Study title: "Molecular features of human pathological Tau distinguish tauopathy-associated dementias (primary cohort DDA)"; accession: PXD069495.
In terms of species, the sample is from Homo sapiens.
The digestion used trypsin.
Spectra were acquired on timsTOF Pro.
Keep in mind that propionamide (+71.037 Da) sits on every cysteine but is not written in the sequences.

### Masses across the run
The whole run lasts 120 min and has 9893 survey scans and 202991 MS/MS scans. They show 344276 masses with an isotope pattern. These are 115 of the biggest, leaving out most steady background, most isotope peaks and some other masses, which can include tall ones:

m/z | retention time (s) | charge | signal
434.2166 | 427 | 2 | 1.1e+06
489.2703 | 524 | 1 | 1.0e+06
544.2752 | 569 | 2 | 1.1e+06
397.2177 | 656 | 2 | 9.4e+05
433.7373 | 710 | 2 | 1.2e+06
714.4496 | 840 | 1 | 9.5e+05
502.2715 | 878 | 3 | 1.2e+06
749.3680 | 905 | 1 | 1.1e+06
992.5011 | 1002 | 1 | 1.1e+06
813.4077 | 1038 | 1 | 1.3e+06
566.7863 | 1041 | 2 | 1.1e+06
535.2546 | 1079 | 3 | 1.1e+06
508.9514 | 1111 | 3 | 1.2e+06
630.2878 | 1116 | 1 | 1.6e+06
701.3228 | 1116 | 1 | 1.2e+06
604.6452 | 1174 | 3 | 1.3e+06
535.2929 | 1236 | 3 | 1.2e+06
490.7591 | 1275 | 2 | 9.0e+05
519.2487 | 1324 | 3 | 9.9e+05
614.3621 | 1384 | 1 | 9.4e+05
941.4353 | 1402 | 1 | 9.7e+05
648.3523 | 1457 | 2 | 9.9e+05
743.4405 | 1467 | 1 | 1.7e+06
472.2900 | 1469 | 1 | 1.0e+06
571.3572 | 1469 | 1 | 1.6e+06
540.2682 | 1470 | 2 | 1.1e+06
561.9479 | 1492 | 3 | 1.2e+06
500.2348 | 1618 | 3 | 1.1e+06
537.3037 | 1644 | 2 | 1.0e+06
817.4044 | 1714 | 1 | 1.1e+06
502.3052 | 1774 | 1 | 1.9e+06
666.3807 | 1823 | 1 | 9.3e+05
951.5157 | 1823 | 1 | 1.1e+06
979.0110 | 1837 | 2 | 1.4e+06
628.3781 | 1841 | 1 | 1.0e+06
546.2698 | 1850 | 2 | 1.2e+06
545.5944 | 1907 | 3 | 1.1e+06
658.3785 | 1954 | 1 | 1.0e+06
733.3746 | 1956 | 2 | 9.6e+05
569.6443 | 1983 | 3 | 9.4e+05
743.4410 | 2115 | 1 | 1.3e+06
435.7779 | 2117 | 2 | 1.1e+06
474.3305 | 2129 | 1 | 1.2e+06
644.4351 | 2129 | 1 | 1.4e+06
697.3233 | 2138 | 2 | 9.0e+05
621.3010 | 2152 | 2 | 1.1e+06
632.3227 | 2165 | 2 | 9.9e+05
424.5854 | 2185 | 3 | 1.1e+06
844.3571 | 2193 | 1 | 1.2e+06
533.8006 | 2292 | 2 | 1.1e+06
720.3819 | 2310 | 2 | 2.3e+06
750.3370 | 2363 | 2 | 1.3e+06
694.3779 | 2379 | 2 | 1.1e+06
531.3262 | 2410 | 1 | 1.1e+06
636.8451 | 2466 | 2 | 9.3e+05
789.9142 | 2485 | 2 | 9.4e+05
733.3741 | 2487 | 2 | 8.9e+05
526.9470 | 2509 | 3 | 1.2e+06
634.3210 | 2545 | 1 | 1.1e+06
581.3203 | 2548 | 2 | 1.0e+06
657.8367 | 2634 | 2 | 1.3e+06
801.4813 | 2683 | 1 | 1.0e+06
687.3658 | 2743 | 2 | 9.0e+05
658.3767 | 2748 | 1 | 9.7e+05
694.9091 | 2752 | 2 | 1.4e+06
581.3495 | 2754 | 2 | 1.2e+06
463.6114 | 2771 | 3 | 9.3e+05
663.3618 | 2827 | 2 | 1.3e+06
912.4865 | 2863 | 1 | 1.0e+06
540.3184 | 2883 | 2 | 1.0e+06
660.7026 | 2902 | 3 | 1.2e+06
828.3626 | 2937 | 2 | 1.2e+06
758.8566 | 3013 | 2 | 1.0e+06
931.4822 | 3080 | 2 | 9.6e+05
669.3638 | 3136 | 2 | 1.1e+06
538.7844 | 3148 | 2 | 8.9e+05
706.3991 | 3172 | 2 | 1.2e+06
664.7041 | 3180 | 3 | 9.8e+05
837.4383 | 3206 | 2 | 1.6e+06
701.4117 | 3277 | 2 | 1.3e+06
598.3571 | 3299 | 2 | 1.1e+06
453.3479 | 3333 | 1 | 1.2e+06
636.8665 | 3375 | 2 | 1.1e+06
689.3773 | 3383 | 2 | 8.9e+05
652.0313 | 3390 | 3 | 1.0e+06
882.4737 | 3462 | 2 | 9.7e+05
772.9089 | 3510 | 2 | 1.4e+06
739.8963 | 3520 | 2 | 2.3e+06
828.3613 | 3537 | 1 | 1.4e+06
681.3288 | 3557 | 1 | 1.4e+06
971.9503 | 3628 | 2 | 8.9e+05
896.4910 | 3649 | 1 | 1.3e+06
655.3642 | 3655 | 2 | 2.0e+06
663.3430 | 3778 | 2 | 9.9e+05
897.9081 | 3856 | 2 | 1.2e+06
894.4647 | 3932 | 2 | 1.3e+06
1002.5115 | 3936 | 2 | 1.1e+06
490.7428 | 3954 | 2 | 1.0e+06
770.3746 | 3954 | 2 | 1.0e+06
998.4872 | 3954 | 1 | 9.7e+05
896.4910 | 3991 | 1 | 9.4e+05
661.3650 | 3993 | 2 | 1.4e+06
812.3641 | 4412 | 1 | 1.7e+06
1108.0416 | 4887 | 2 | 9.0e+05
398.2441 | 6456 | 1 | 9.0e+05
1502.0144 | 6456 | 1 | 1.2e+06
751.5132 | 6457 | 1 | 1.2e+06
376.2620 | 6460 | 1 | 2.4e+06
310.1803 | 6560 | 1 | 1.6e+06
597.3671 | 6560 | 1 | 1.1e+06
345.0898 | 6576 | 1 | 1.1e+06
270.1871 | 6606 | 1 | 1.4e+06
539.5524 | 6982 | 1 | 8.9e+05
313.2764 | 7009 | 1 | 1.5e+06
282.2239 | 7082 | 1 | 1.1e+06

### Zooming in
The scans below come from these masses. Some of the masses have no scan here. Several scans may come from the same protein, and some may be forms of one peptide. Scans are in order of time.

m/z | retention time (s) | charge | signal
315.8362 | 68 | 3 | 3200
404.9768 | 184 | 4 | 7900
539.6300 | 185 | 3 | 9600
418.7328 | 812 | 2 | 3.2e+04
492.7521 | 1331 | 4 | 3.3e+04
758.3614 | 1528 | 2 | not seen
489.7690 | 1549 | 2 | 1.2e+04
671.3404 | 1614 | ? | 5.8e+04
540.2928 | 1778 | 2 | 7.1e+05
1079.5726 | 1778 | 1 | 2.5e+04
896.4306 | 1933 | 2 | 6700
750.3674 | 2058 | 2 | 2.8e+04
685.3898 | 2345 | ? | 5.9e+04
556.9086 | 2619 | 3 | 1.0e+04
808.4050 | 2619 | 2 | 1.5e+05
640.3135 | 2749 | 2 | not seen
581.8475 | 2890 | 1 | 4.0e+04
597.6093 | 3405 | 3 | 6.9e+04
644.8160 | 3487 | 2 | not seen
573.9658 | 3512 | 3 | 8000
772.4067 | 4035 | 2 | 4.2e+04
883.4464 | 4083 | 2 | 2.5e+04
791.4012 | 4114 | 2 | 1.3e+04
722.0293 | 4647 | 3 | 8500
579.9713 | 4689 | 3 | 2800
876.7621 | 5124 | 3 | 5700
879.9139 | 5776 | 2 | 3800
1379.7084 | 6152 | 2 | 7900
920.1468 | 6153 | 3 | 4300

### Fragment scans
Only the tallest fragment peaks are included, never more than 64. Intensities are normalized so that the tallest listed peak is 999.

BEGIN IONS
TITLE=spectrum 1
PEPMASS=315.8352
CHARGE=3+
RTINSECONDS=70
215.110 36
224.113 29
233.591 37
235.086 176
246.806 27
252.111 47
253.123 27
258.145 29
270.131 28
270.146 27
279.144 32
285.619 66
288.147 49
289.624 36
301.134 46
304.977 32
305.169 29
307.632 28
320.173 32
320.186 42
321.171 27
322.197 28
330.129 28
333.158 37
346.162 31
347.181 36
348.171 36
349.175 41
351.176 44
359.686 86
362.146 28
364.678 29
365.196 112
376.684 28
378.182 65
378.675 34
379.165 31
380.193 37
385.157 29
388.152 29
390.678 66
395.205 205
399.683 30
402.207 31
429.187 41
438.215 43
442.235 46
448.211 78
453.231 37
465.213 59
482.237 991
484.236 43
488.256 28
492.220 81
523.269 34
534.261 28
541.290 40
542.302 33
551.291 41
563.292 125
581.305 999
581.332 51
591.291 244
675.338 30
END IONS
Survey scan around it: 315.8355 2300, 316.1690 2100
Interpretation: LNHVSYGR
Probability correct: 95%
Not ruled out: none
Protein: Glutamate dehydrogenase 1, mitochondrial (GLUD1, P00367) (or a close relative)
Matched peaks: internal NH-CO = 224.113; internal NH = 252.111; b3-H2O = 347.181; b3-NH3 = 348.171; y6-NH3++ = 351.176; y6++ = 359.686; b3 = 365.196; y3-NH3 = 378.182; y3 = 395.205; y4-NH3 = 465.213; y4 = 482.237; b5 = 551.291; y5-H2O = 563.292; y5 = 581.305

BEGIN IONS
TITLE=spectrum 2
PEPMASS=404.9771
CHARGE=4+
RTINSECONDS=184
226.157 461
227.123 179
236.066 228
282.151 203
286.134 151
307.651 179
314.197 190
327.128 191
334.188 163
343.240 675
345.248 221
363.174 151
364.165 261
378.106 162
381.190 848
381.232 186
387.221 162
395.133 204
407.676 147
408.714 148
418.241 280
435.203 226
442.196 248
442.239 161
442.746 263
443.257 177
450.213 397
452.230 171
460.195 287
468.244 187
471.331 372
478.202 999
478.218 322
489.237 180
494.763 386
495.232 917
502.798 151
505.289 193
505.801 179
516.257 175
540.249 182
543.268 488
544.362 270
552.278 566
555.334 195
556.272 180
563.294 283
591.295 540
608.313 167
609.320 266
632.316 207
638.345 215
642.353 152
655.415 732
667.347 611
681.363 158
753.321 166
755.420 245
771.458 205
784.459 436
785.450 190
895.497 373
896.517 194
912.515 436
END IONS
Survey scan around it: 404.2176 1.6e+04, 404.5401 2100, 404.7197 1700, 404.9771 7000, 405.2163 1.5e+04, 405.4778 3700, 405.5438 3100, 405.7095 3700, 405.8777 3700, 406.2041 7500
Interpretation: KDHNIPQESPKPVK
Probability correct: 99%
Not ruled out: none
Protein: Isoform 4 of Myosin-10 (MYH10, P35580-4) (or a close relative)
Matched peaks: y3 = 343.240; b3-H2O = 363.174; b3-NH3 = 364.165; b3 = 381.190; internal PQES = 442.196; internal IPQE = 468.244; y4 = 471.331; b4-NH3 = 478.202; b4 = 495.232; y9++ = 505.289; b9-H2O++ = 516.257; b5-NH3 = 591.295; b5 = 608.313; y6 = 655.415; internal PQESPK = 667.347; y7 = 784.459; y8-NH3 = 895.497; y8 = 912.515

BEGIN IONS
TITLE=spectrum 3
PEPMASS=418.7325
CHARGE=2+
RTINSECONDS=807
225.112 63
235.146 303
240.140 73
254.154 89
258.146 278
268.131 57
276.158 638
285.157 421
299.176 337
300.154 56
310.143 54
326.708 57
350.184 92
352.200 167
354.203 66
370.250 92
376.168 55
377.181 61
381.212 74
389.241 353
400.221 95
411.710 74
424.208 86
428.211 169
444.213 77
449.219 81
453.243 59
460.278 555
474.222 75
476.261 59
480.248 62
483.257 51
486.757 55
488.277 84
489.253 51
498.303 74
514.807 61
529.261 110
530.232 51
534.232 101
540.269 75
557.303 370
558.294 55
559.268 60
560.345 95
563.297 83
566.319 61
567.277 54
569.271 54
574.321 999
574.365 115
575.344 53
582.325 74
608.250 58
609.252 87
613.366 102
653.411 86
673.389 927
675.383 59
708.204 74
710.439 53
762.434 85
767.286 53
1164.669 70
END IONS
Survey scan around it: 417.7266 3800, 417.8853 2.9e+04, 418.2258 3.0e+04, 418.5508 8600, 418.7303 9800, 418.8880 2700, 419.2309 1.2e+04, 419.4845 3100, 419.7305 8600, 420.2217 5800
Interpretation: YVNAIEK
Probability correct: 99%
Not ruled out: none
Protein: Glutamate dehydrogenase 1, mitochondrial (GLUD1, P00367) (or a close relative)
Matched peaks: a2 = 235.146; y2-H2O = 258.146; y2 = 276.158; internal VNA = 285.157; b3 = 377.181; y3 = 389.241; y4 = 460.278; y5 = 574.321; y6 = 673.389

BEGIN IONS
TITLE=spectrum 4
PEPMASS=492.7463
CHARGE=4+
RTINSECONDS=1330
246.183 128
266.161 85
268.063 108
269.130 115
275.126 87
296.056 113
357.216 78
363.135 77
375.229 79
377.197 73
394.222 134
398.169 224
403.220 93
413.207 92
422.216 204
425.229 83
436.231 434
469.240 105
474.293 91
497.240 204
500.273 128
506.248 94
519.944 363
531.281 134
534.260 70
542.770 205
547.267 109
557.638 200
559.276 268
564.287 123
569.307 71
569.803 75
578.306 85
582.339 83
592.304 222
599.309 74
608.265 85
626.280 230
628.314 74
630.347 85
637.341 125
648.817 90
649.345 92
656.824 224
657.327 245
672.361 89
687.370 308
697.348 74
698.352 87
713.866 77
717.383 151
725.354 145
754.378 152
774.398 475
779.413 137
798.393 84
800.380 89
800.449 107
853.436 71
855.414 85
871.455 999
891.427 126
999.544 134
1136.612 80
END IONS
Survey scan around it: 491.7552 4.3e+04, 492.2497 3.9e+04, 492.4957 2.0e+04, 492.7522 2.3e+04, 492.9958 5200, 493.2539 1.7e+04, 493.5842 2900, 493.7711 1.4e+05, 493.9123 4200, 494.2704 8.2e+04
Interpretation: KELQ[+0.9840]GDGPPSSPTNDPTVK
Probability correct: 40%
Not ruled out: KELQGDGPPSSPTNDPTVK as its M+1 isotope, 10%; anything else, 50%
The extra dalton could be deamidation or an isotope peak.
Protein: Chromodomain-helicase-DNA-binding protein 3 (CHD3, Q12873), if the peptide is right
Matched peaks (top candidate): y2 = 246.183; internal DPTV = 413.207; y8++ = 436.231; b4 = 500.273; internal PTNDPT = 626.280; y7 = 774.398; y8-H2O = 853.436; y8 = 871.455

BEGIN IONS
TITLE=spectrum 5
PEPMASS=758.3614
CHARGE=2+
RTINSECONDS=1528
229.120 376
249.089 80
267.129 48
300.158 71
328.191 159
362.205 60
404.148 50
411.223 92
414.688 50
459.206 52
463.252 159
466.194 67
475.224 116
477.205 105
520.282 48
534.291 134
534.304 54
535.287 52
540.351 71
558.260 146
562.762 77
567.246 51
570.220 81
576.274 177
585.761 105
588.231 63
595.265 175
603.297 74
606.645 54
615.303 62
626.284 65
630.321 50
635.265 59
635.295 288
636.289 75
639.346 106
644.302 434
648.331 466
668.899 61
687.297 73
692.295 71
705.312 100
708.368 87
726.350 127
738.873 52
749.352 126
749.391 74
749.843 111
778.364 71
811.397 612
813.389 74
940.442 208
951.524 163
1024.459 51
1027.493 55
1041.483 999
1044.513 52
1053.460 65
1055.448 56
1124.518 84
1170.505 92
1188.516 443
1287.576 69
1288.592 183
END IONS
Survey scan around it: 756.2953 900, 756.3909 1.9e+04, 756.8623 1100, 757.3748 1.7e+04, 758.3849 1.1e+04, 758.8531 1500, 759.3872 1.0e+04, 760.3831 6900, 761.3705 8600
Interpretation: VEVM[+15.9949]TEYNATQSK
Probability correct: 99%
Not ruled out: none
Protein: Syntaxin-1B (STX1B, P61266)
Matched peaks: b2 = 229.120; internal M[+15.9949]T = 249.089; b3 = 328.191; y3 = 362.205; b4-CH4SO = 411.223; y4 = 463.252; b4 = 475.224; internal EVM[+15.9949]T = 477.205; y5 = 534.291; b5-H2O = 558.260; b5 = 576.274; y10-H2O++ = 585.761; y6-H2O = 630.321; y11-H2O++ = 635.295; y11++ = 644.302; y6 = 648.331; b6-H2O = 687.297; b6 = 705.312; prec-H2O++ = 749.352; prec-NH3++ = 749.843; y7 = 811.397; y8 = 940.442; y9-NH3 = 1024.459; y9 = 1041.483; b9 = 1053.460; y10-H2O = 1170.505; y10 = 1188.516

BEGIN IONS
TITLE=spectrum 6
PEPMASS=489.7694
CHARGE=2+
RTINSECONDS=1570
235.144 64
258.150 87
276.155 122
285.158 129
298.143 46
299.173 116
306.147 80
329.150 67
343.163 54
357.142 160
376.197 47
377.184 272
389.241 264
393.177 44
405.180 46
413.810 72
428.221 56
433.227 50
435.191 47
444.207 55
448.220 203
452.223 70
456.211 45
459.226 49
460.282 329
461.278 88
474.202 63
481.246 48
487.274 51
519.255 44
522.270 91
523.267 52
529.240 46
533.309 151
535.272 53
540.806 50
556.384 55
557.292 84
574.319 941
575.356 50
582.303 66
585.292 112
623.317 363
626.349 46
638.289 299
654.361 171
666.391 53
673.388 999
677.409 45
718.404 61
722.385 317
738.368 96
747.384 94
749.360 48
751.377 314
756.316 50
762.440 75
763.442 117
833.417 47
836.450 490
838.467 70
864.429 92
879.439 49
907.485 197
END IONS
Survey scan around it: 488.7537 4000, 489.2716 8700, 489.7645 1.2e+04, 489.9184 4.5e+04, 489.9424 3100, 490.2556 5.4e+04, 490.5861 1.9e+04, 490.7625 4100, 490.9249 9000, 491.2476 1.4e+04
Relative to scan 3, the neutral mass is about 142.07 Da heavier. The peaks in common include that scan's y2, y3, y4, y5 and y6. Moved by the same mass: that scan's b3 to 519.255 (b5 here).
Interpretation: AAYVNAIEK
Probability correct: 99%
Not ruled out: none
Protein: Glutamate dehydrogenase 1, mitochondrial (GLUD1, P00367) (or a close relative)
Matched peaks: y2 = 276.155; internal VNA = 285.158; internal NAI = 299.173; b3 = 306.147; internal YVN = 377.184; y3 = 389.241; internal AYVN = 448.220; y4 = 460.282; prec-NH3++ = 481.246; b5 = 519.255; y5-NH3 = 557.292; y5 = 574.319; y6 = 673.388; y7 = 836.450; y8 = 907.485

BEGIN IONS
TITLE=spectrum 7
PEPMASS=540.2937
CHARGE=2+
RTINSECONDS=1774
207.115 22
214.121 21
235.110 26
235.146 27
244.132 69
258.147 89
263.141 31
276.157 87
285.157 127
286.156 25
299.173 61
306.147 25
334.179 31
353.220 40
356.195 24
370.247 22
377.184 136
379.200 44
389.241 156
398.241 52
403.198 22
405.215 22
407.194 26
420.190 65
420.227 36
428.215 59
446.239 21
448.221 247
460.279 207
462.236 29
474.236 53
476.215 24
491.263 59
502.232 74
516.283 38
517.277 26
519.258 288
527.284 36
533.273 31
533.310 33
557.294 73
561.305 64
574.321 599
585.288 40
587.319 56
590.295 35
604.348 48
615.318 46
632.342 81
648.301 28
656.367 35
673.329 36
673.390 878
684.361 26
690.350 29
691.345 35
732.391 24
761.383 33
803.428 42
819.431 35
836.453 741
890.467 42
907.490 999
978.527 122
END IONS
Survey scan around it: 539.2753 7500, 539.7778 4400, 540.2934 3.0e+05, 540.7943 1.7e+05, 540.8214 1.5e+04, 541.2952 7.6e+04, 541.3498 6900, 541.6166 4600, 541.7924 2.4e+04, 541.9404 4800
Relative to scan 6, the neutral mass is about 101.05 Da heavier. The peaks in common include that scan's y2, y3, y4, y5, y6, y7 and y8. Moved by the same mass: that scan's b3 to 407.194 (b4 here).
Interpretation: TAAYVNAIEK
Probability correct: 99%
Not ruled out: none
Protein: Glutamate dehydrogenase 1, mitochondrial (GLUD1, P00367) (or a close relative)
Matched peaks: internal AY-CO = 207.115; internal VN = 214.121; internal AY = 235.110; internal YV-CO = 235.146; b3 = 244.132; y2-H2O = 258.147; internal YV = 263.141; y2 = 276.157; internal VNA = 285.157; internal NAI = 299.173; internal AAY = 306.147; internal AYV = 334.179; internal YVN = 377.184; a4 = 379.200; y3 = 389.241; internal VNAI = 398.241; internal AAYV = 405.215; b4 = 407.194; internal NAIE = 428.215; internal AYVN = 448.221; y4 = 460.279; y5-NH3 = 557.294; y5 = 574.321; y6-NH3 = 656.367; b7-H2O = 673.329; y6 = 673.390; b7 = 691.345; y7-NH3 = 819.431; y7 = 836.453; y8-NH3 = 890.467; y8 = 907.490; y9 = 978.527

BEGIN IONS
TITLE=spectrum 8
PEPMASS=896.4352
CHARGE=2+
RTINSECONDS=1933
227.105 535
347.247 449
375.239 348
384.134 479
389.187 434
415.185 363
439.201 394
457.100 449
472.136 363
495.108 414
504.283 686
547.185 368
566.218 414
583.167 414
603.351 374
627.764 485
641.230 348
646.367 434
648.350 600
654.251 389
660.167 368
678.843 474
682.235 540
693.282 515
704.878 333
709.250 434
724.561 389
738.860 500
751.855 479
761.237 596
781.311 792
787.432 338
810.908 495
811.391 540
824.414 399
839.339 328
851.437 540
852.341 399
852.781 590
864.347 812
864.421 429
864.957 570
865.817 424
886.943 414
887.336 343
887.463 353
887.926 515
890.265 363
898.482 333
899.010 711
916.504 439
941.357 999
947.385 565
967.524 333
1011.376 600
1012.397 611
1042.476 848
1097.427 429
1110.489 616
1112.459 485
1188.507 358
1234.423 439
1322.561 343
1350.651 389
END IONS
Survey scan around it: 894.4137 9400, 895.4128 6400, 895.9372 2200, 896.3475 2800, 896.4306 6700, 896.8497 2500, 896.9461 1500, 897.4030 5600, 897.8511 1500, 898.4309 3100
Interpretation: unidentified

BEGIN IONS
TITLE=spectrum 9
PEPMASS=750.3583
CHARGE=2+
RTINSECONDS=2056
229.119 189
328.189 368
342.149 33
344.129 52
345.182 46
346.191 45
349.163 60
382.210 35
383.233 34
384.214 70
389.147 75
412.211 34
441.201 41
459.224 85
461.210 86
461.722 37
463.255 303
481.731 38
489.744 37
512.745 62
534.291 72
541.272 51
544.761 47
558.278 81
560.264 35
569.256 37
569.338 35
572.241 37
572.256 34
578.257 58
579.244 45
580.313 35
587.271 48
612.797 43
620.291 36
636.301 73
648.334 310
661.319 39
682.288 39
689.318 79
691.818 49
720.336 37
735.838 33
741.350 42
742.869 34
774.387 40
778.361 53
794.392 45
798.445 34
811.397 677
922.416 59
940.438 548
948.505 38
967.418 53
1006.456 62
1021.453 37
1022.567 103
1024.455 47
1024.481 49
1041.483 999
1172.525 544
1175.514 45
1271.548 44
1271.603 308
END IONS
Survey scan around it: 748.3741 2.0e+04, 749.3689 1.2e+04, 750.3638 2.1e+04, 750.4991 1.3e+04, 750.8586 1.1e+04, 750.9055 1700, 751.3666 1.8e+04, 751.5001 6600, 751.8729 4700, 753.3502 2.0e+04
Against scan 5, the neutral mass is about 16.01 Da lighter. Shared peaks include scan 5's b2, b3, y4, y5, y6, y7, y8 and y9. Moved by the same mass, divided by the ion's charge: that scan's b4 to 459.224, b5 to 560.264, b6 to 689.318, y10 to 1172.525, y11++ to 636.301.
Interpretation: VEVMTEYNATQSK
Probability correct: 99%
Not ruled out: none
Protein: Syntaxin-1B (STX1B, P61266)
Matched peaks: b2 = 229.119; b3 = 328.189; y3-NH3 = 345.182; b4 = 459.224; internal EVMT = 461.210; y8-H2O++ = 461.722; y4 = 463.255; y5 = 534.291; b5 = 560.264; y10-NH3++ = 578.257; y11++ = 636.301; y6 = 648.334; b6 = 689.318; y12-H2O++ = 691.818; prec-H2O++ = 741.350; y7 = 811.397; y8-H2O = 922.416; y8 = 940.438; y9-NH3 = 1024.455; y9 = 1041.483; y10 = 1172.525; y11 = 1271.603

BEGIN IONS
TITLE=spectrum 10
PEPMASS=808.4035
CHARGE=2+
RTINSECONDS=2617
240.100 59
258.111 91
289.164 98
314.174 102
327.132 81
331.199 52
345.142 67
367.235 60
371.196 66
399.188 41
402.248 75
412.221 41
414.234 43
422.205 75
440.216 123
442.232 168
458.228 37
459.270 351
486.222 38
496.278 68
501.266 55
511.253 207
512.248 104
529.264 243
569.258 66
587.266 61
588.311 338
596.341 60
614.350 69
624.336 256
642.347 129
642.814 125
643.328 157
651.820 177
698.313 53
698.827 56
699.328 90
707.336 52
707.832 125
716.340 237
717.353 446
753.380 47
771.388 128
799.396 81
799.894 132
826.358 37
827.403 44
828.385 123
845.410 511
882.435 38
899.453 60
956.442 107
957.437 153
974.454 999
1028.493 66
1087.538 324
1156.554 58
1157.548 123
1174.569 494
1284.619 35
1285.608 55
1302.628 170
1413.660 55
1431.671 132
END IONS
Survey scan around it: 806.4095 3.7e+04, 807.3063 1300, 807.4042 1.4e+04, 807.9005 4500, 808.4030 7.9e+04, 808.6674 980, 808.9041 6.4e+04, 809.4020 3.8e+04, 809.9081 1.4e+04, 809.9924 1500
Interpretation: AIEQSIEQEEGLNR
Probability correct: 99%
Not ruled out: none
Protein: Syntaxin-1B (STX1B, P61266)
Matched peaks: internal EQ-H2O = 240.100; internal EQ = 258.111; y2 = 289.164; b3 = 314.174; internal EQS-H2O = 327.132; internal EQS = 345.142; internal IEQ = 371.196; y3 = 402.248; a4 = 414.234; b4 = 442.232; internal IEQS = 458.228; y4 = 459.270; a5 = 501.266; b5-H2O = 511.253; b5 = 529.264; y5 = 588.311; a6 = 614.350; b6-H2O = 624.336; b6 = 642.347; y11-H2O++ = 642.814; y11++ = 651.820; y12-H2O++ = 707.336; y12-NH3++ = 707.832; y12++ = 716.340; y6 = 717.353; b7-H2O = 753.380; b7 = 771.388; prec-H2O++ = 799.396; prec-NH3++ = 799.894; y7-H2O = 827.403; y7-NH3 = 828.385; y7 = 845.410; b8 = 899.453; y8-H2O = 956.442; y8-NH3 = 957.437; y8 = 974.454; b9 = 1028.493; y9 = 1087.538; y10-H2O = 1156.554; b10 = 1157.548; y10 = 1174.569; y11-H2O = 1284.619; y11-NH3 = 1285.608; y11 = 1302.628; y12-H2O = 1413.660; y12 = 1431.671

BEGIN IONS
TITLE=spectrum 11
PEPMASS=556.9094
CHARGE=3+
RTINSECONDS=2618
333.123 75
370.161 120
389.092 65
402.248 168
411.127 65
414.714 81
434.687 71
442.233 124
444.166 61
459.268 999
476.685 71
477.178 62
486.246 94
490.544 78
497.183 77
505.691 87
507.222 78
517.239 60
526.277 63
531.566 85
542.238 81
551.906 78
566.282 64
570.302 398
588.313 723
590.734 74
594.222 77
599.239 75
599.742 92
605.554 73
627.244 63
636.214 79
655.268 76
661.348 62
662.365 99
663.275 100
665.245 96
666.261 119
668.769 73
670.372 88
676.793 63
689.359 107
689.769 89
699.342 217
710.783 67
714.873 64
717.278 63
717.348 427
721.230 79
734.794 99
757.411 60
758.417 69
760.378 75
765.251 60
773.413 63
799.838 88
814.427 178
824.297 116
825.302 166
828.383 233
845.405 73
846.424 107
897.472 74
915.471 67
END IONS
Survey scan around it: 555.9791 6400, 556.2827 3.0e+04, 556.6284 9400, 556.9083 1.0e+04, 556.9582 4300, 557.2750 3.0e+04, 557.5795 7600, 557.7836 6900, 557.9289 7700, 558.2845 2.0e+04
Interpretation: AIEQSIEQEEGLNR with an iron(III) ion in place of three protons (+52.911 Da) (unlocalised)
Probability correct: 40%
Not ruled out: anything else, 60%
Protein: Syntaxin-1B (STX1B, P61266), if the peptide is right
Matched peaks: y3 = 402.248; b4 = 442.233; y4 = 459.268; y5-H2O = 570.302; y5 = 588.313; y6-H2O = 699.342; y6 = 717.348; b7 = 824.297; y7-NH3 = 828.383; y7 = 845.405

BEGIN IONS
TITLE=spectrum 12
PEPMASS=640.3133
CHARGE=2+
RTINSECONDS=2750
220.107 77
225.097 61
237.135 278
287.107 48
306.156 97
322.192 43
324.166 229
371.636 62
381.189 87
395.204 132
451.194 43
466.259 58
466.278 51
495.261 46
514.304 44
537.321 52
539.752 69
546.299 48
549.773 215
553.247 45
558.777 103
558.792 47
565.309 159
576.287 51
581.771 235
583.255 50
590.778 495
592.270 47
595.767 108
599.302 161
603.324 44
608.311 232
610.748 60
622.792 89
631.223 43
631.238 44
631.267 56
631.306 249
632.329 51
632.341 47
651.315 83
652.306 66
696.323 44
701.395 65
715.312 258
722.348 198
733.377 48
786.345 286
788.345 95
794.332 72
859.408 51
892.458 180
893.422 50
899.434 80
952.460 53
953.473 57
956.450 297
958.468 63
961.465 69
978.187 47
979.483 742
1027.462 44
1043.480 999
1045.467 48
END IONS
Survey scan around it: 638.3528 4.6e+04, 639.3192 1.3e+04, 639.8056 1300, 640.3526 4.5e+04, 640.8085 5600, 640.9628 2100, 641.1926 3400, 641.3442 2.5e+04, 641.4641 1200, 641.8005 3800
Interpretation: VHSGLAYTM[+15.9949]ER
Probability correct: 99%
Not ruled out: none
Protein: Glutamate dehydrogenase 1, mitochondrial (GLUD1, P00367)
Matched peaks: internal HS = 225.097; b2 = 237.135; b3-H2O = 306.156; b3 = 324.166; b4 = 381.189; internal HSGL = 395.204; y3 = 451.194; b10++ = 553.247; y10-CH4SO++ = 558.777; b6 = 565.309; y10-H2O++ = 581.771; y10++ = 590.778; prec-CH4SO++ = 608.311; prec-H2O++ = 631.306; y5 = 715.312; y6-CH4SO = 722.348; y6 = 786.345; y8-CH4SO = 892.458; y7 = 899.434; y8 = 956.450; y9-CH4SO = 979.483; y9 = 1043.480

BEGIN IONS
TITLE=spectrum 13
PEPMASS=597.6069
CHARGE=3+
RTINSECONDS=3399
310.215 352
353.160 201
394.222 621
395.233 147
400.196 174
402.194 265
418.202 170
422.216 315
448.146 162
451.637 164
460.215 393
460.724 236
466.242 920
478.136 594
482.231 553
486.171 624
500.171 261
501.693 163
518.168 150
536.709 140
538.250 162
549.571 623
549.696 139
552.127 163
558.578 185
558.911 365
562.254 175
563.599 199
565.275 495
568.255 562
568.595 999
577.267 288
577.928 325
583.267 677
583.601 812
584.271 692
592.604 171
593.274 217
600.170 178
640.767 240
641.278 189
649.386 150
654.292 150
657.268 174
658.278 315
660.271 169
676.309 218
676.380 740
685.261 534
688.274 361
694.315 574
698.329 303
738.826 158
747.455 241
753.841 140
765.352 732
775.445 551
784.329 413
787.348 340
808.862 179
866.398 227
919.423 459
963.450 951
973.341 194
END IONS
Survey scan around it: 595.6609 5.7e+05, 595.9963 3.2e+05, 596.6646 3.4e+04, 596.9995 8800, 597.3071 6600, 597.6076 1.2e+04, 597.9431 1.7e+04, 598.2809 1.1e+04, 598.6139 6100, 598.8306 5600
Interpretation: no peptide assigned

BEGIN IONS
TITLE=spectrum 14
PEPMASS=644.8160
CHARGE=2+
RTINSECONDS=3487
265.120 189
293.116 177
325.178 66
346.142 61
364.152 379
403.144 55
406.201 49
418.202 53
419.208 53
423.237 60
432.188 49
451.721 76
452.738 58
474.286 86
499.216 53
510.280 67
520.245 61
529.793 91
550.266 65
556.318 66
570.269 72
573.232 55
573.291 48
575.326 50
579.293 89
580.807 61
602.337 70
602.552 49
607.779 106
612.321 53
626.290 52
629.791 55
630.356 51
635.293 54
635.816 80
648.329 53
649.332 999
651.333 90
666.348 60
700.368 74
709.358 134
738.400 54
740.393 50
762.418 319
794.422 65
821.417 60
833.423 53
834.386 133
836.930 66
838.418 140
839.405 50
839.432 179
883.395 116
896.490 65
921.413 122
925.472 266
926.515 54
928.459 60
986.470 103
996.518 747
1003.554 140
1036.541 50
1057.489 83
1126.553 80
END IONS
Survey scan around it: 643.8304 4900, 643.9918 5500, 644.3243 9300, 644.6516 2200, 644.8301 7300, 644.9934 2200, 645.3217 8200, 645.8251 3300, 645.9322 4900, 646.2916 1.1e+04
Interpretation: YEAYLPETFR
Probability correct: 99%
Not ruled out: none
Protein: Stromal membrane-associated protein 2 (SMAP2, Q8WU79)
Matched peaks: a2 = 265.120; b2 = 293.116; b3-H2O = 346.142; b3 = 364.152; y3 = 423.237; prec-H2O++ = 635.816; y5 = 649.332; y6 = 762.418; y8 = 996.518

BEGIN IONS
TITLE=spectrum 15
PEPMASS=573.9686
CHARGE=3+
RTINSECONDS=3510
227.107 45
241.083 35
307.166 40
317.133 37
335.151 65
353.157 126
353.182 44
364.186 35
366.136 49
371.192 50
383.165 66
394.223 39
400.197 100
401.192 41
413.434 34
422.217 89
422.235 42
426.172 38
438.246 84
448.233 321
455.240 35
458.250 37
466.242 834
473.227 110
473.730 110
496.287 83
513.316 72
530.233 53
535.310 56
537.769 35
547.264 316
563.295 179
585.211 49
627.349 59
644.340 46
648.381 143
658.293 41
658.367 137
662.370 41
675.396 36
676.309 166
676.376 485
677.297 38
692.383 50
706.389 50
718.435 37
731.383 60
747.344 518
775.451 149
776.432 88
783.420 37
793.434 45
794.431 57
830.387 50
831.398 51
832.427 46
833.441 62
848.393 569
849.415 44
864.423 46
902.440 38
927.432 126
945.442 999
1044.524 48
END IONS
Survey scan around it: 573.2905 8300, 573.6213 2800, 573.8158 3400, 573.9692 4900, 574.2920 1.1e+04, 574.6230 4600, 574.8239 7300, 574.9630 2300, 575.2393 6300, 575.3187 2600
Interpretation: HGGTIPIVPTAEFQD[-18.0106]R
Probability correct: 85%
Not ruled out: anything else, 15%
Protein: Glutamate dehydrogenase 1, mitochondrial (GLUD1, P00367)
Matched peaks: b4-H2O = 335.151; b4 = 353.157; y3-NH3 = 383.165; y3 = 400.197; a5 = 438.246; b5-H2O = 448.233; b5 = 466.242; y8++ = 473.227; y8++ isotope = 473.730; y4-NH3 = 530.233; y4 = 547.264; b6 = 563.295; a7 = 648.381; y5-H2O = 658.293; b7-H2O = 658.367; y5 = 676.309; b7 = 676.376; y6 = 747.344; b8 = 775.451; y7-H2O = 830.387; y7-H2O isotope = 831.398; y7 = 848.393; y8-H2O = 927.432; y8 = 945.442; y9 = 1044.524

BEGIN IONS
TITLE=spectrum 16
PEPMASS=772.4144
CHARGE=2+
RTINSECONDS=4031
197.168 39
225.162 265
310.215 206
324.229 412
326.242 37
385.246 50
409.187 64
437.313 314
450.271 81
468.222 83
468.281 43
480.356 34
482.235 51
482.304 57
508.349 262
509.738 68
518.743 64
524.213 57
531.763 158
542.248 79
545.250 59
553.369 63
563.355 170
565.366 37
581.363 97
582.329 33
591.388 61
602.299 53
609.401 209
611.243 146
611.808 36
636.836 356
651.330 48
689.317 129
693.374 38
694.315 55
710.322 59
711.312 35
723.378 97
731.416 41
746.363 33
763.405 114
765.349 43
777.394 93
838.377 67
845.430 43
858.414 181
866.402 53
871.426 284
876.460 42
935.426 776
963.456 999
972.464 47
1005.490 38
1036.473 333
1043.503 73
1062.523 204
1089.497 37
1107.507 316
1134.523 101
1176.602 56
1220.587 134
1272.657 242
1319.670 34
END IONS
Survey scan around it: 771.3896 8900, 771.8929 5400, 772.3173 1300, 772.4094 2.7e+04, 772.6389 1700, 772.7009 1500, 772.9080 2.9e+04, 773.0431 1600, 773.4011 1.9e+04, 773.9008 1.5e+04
Interpretation: GTIPIVPTAEFQDR
Probability correct: 99%
Not ruled out: none
Protein: Glutamate dehydrogenase 1, mitochondrial (GLUD1, P00367)
Matched peaks: internal PIV = 310.215; internal IPI = 324.229; y8++ = 482.235; b5 = 482.304; y9++ = 531.763; a6 = 553.369; b6-H2O = 563.355; b6 = 581.363; y11++ = 636.836; y12++ = 693.374; y5 = 694.315; prec-H2O++ = 763.405; y6 = 765.349; y7 = 866.402; y8 = 963.456; y9 = 1062.523; y11 = 1272.657

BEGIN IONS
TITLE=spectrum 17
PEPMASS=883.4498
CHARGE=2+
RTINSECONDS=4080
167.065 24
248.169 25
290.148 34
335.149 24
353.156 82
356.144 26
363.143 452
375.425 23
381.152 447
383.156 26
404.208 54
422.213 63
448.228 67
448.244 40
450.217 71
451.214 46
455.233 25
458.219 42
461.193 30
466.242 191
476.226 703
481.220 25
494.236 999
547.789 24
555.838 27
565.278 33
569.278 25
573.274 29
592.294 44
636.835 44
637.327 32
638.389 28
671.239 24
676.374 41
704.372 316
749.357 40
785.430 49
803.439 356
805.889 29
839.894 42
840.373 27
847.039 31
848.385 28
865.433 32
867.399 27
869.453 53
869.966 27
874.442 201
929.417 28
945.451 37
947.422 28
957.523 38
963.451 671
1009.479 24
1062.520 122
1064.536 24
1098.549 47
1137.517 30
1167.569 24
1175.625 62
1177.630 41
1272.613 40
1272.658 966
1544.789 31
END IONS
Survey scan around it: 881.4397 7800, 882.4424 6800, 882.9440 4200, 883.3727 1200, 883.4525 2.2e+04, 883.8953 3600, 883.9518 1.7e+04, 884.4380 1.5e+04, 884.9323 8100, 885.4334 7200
Interpretation: [+27.9949]-HGGTIPIVPTAEFQDR
Probability correct: 40%
Not ruled out: anything else, 60%
Protein: Glutamate dehydrogenase 1, mitochondrial (GLUD1, P00367), if the peptide is right
Matched peaks: y2 = 290.148; a4 = 353.156; b4-H2O = 363.143; b4 = 381.152; a5 = 466.242; b5-H2O = 476.226; b5 = 494.236; y4 = 565.278; b6-H2O = 573.274; y11++ = 636.835; a7 = 676.374; b7 = 704.372; b8-H2O = 785.430; b8 = 803.439; y7-H2O = 848.385; prec-H2O++ = 874.442; y8-H2O = 945.451; y8 = 963.451; y9 = 1062.520; y10 = 1175.625; y11 = 1272.658

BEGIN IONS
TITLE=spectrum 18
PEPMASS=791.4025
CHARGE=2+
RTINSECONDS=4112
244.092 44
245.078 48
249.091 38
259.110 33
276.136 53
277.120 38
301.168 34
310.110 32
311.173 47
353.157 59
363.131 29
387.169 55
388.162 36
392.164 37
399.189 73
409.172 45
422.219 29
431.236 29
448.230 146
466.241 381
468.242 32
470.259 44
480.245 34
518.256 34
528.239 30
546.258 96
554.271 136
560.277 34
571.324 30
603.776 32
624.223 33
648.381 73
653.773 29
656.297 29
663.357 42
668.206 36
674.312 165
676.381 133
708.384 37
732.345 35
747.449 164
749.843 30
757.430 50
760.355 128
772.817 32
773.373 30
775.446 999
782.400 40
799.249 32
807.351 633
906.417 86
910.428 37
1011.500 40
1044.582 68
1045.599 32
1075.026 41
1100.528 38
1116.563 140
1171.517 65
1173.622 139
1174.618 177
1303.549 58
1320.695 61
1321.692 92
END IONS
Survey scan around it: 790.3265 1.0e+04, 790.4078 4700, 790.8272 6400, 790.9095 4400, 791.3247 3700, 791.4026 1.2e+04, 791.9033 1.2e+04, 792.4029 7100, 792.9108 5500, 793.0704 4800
Against scan 15, the neutral mass is about 138.09 Da lighter. Recurring here: scan 15's b4, b5, b7 and b8. Shifted by that mass: that scan's y4 to 409.172 (y3 here), y8 to 807.351 (y7 here), y9 to 906.417 (y8 here).
Interpretation: HGGTIPIVPTAEFQD
Probability correct: 99%
Not ruled out: none
Protein: Glutamate dehydrogenase 1, mitochondrial (GLUD1, P00367) (or a close relative)
Matched peaks: y2-H2O = 244.092; y2-NH3 = 245.078; internal FQ = 276.136; internal EF = 277.120; b4 = 353.157; internal PTAE = 399.189; y3 = 409.172; b5-H2O = 448.230; b5 = 466.241; internal PTAEF = 546.258; a7 = 648.381; internal PTAEFQ = 674.312; b7 = 676.381; a8 = 747.449; b8-H2O = 757.430; b8 = 775.446; prec-H2O++ = 782.400; y7 = 807.351; y8 = 906.417; b11 = 1044.582; y10 = 1116.563; b12 = 1173.622; b12 isotope = 1174.618; b13 = 1320.695; b13 isotope = 1321.692

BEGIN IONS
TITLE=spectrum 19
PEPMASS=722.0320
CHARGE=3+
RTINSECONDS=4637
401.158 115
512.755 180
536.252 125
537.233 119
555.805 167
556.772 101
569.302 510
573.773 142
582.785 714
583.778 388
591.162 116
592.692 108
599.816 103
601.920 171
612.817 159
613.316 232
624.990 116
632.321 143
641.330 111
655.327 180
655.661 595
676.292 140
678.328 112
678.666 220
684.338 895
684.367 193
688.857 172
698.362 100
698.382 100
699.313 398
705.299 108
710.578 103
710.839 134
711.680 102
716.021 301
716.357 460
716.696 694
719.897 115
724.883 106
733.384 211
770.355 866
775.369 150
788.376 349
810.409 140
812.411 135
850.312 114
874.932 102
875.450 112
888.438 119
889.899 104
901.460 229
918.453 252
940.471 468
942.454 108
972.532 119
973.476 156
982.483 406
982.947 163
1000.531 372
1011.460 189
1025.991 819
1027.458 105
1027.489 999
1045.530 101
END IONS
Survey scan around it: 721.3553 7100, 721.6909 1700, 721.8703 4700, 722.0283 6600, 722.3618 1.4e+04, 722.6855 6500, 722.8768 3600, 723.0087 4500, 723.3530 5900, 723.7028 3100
Interpretation: ISGASEKDIVHSGLAYTMER
Probability correct: 99%
Not ruled out: none
Protein: Glutamate dehydrogenase 1, mitochondrial (GLUD1, P00367)
Matched peaks: y4 = 536.252; b11++ = 569.302; y10-H2O++ = 573.773; y10++ = 582.785; b12++ = 612.817; b12++ isotope = 613.316; y11++ = 632.321; b13++ = 641.330; y18+++ = 655.327; y19+++ = 684.338; y12++ = 688.857; y5 = 699.313; prec-H2O+++ = 716.021; prec-NH3+++ = 716.357; prec-NH3+++ isotope = 716.696; b15-NH3++ = 724.883; b15++ = 733.384; y6 = 770.355; b8 = 788.376; y14++ = 810.409; y15++ = 874.932; b9 = 901.460; y16++ = 918.453; y8 = 940.471; a10 = 972.532; y18-H2O++ = 973.476; y18++ = 982.483; b10 = 1000.531; y19++ = 1025.991; y9 = 1027.489

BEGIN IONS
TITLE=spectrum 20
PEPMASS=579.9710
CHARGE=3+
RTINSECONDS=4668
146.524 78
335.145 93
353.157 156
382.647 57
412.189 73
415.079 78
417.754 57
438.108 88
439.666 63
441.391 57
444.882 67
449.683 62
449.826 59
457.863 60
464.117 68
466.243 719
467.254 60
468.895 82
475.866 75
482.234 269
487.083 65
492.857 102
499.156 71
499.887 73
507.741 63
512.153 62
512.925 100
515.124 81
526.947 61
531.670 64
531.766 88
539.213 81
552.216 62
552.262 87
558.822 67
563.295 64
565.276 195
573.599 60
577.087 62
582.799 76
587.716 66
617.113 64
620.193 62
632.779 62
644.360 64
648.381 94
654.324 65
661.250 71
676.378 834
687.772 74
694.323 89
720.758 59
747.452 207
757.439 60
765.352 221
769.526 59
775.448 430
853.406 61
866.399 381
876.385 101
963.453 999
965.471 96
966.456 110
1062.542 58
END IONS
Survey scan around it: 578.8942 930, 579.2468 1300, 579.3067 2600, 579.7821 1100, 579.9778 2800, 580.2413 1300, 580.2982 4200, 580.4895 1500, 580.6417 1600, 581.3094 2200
Against scan 15, this peptide measures about 18.01 Da heavier. Shared peaks include scan 15's b4, b5, b6, b7 and b8. Moved by the same mass: scan 15's y4 to 565.276, y5 to 694.323, y6 to 765.352, y7 to 866.399, y8 to 963.453.
Interpretation: HGGTIPIVPTAEFQDR
Probability correct: 99%
Not ruled out: none
Protein: Glutamate dehydrogenase 1, mitochondrial (GLUD1, P00367)
Matched peaks: b4-H2O = 335.145; b4 = 353.157; b5 = 466.243; y8++ = 482.234; y9++ = 531.766; b6 = 563.295; y4 = 565.276; a7 = 648.381; b7 = 676.378; y5 = 694.323; a8 = 747.452; b8-H2O = 757.439; y6 = 765.352; b8 = 775.448; y7 = 866.399; y8 = 963.453; y9 = 1062.542

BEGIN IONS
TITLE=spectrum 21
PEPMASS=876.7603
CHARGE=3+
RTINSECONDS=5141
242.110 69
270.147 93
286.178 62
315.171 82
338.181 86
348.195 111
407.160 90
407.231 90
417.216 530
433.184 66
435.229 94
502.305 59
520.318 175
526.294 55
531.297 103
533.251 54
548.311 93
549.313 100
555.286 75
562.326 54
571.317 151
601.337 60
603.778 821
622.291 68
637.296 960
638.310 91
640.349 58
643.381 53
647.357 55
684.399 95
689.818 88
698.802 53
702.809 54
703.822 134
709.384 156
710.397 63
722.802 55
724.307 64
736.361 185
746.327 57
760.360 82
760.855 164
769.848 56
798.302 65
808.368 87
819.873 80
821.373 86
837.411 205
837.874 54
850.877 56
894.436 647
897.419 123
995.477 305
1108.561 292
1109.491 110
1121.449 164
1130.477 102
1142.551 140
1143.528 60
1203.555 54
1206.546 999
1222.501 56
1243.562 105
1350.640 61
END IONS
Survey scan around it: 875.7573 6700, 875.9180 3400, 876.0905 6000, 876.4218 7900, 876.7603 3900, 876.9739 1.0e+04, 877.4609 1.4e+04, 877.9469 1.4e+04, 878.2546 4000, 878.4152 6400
Interpretation: ALTPQCGSGEDLYILTGTVPSDYR as its M+1 isotope
Probability correct: 90%
Not ruled out: none
Protein: Endonuclease domain-containing 1 protein (ENDOD1, O94919)
Matched peaks: b3 = 286.178; y2 = 338.181; y5 = 637.296; y6 = 736.361; y7 = 837.411; y8 = 894.436; y9 = 995.477; y10 = 1108.561; b11 = 1130.477; b12 = 1243.562

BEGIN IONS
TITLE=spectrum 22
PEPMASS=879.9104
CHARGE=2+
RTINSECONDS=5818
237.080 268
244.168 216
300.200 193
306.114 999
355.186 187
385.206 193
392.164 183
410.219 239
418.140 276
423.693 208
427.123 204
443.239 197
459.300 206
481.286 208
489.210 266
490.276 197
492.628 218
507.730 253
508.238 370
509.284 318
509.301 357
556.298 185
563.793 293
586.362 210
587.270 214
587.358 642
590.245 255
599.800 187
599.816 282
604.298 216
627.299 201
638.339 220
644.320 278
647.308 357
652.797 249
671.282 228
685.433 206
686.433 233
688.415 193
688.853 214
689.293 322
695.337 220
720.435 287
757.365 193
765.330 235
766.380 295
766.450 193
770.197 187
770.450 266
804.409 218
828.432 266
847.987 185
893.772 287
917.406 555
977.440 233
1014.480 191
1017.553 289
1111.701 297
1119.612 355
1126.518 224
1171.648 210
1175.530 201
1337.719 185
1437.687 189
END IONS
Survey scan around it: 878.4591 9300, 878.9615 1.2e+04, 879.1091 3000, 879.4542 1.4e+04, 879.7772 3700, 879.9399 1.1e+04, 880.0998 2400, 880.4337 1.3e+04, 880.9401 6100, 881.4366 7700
Interpretation: none found

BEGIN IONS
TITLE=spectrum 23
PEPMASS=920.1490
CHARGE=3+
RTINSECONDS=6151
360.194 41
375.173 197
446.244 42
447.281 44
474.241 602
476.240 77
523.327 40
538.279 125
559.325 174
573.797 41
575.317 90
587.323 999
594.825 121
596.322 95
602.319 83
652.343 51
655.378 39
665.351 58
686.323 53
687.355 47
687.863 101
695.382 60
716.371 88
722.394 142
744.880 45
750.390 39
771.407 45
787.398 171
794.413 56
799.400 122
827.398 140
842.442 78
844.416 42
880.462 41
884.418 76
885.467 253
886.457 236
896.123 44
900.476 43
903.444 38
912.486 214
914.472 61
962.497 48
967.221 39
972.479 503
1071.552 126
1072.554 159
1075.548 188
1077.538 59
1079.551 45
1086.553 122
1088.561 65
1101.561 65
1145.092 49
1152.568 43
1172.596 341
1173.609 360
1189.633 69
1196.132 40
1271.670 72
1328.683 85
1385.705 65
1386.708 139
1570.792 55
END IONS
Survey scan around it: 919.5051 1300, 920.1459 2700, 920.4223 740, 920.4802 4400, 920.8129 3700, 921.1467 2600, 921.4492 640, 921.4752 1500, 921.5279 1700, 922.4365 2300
Interpretation: NIM[+15.9949]VIPDLYLNAGGVTVSYFEWLK
Probability correct: 99%
Not ruled out: none
Protein: Glutamate dehydrogenase 1, mitochondrial (GLUD1, P00367)
Matched peaks: internal IM[+15.9949]V = 360.194; b3 = 375.173; a4 = 446.244; b4 = 474.241; b5-CH4SO = 523.327; a5 = 559.325; y4 = 575.317; b5 = 587.323; internal PDLYL = 602.319; y5 = 722.394; a7 = 771.407; b7 = 799.400; y15++ = 842.442; y6 = 885.467; b8 = 912.486; prec-NH3+++ = 914.472; y7 = 972.479; y8 = 1071.552; y8 isotope = 1072.554; b9 = 1075.548; y19-H2O++ = 1077.538; y19++ = 1086.553; y9 = 1172.596; y9 isotope = 1173.609; y10 = 1271.670; y11 = 1328.683; y12 = 1385.705; y14 = 1570.792

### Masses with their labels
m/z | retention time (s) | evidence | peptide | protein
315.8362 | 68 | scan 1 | LNHVSYGR | GLUD1 (or a close relative)
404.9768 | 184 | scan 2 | KDHNIPQESPKPVK | MYH10 (or a close relative)
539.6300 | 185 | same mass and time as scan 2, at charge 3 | KDHNIPQESPKPVK | MYH10 (or a close relative)
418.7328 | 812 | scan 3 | YVNAIEK | GLUD1 (or a close relative)
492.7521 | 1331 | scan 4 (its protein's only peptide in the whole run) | KELQ[+0.9840]GDGPPSSPTNDPTVK (only a guess) | CHD3, if the peptide is right (rests on one peptide)
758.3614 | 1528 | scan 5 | VEVM[+15.9949]TEYNATQSK | STX1B
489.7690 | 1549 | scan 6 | AAYVNAIEK | GLUD1 (or a close relative)
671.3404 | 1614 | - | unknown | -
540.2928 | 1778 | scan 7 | TAAYVNAIEK | GLUD1 (or a close relative)
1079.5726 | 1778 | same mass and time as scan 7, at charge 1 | TAAYVNAIEK | GLUD1 (or a close relative)
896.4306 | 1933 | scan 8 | unknown | -
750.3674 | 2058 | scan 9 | VEVMTEYNATQSK | STX1B
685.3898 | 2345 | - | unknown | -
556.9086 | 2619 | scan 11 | AIEQSIEQEEGLNR plus an iron(III) ion in place of three protons (+52.911 Da), site not determined (only a guess) | STX1B, if the peptide is right
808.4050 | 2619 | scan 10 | AIEQSIEQEEGLNR | STX1B
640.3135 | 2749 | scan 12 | VHSGLAYTM[+15.9949]ER | GLUD1
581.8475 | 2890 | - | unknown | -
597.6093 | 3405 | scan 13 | unknown | -
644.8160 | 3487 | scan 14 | YEAYLPETFR | SMAP2
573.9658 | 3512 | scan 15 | HGGTIPIVPTAEFQD[-18.0106]R | GLUD1
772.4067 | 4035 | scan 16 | GTIPIVPTAEFQDR | GLUD1
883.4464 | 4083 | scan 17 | [+27.9949]-HGGTIPIVPTAEFQDR (only a guess) | GLUD1, if the peptide is right
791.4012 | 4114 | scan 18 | HGGTIPIVPTAEFQD | GLUD1 (or a close relative)
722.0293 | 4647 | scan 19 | ISGASEKDIVHSGLAYTMER | GLUD1
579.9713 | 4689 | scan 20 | HGGTIPIVPTAEFQDR | GLUD1
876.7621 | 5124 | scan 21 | ALTPQCGSGEDLYILTGTVPSDYR as its M+1 isotope | ENDOD1
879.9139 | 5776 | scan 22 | unknown | -
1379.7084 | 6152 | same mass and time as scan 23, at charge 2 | NIM[+15.9949]VIPDLYLNAGGVTVSYFEWLK | GLUD1
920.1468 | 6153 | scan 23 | NIM[+15.9949]VIPDLYLNAGGVTVSYFEWLK | GLUD1

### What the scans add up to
- Scans 1, 3, 6, 7, 12, 15, 16, 18, 19, 20 and 23: 10 peptides of Glutamate dehydrogenase 1, mitochondrial (GLUD1, P00367). These scans cover residues 421-444, 446-453, 481-516 and 536-545 of its 558 residues. 5 of the peptides could also come from a close relative. Scan 17 may belong here too.
- Scans 5, 9 and 10: 2 peptides of Syntaxin-1B (STX1B, P61266). These scans cover residues 94-107 and 127-139 of its 288 residues. Scan 11 may belong here too.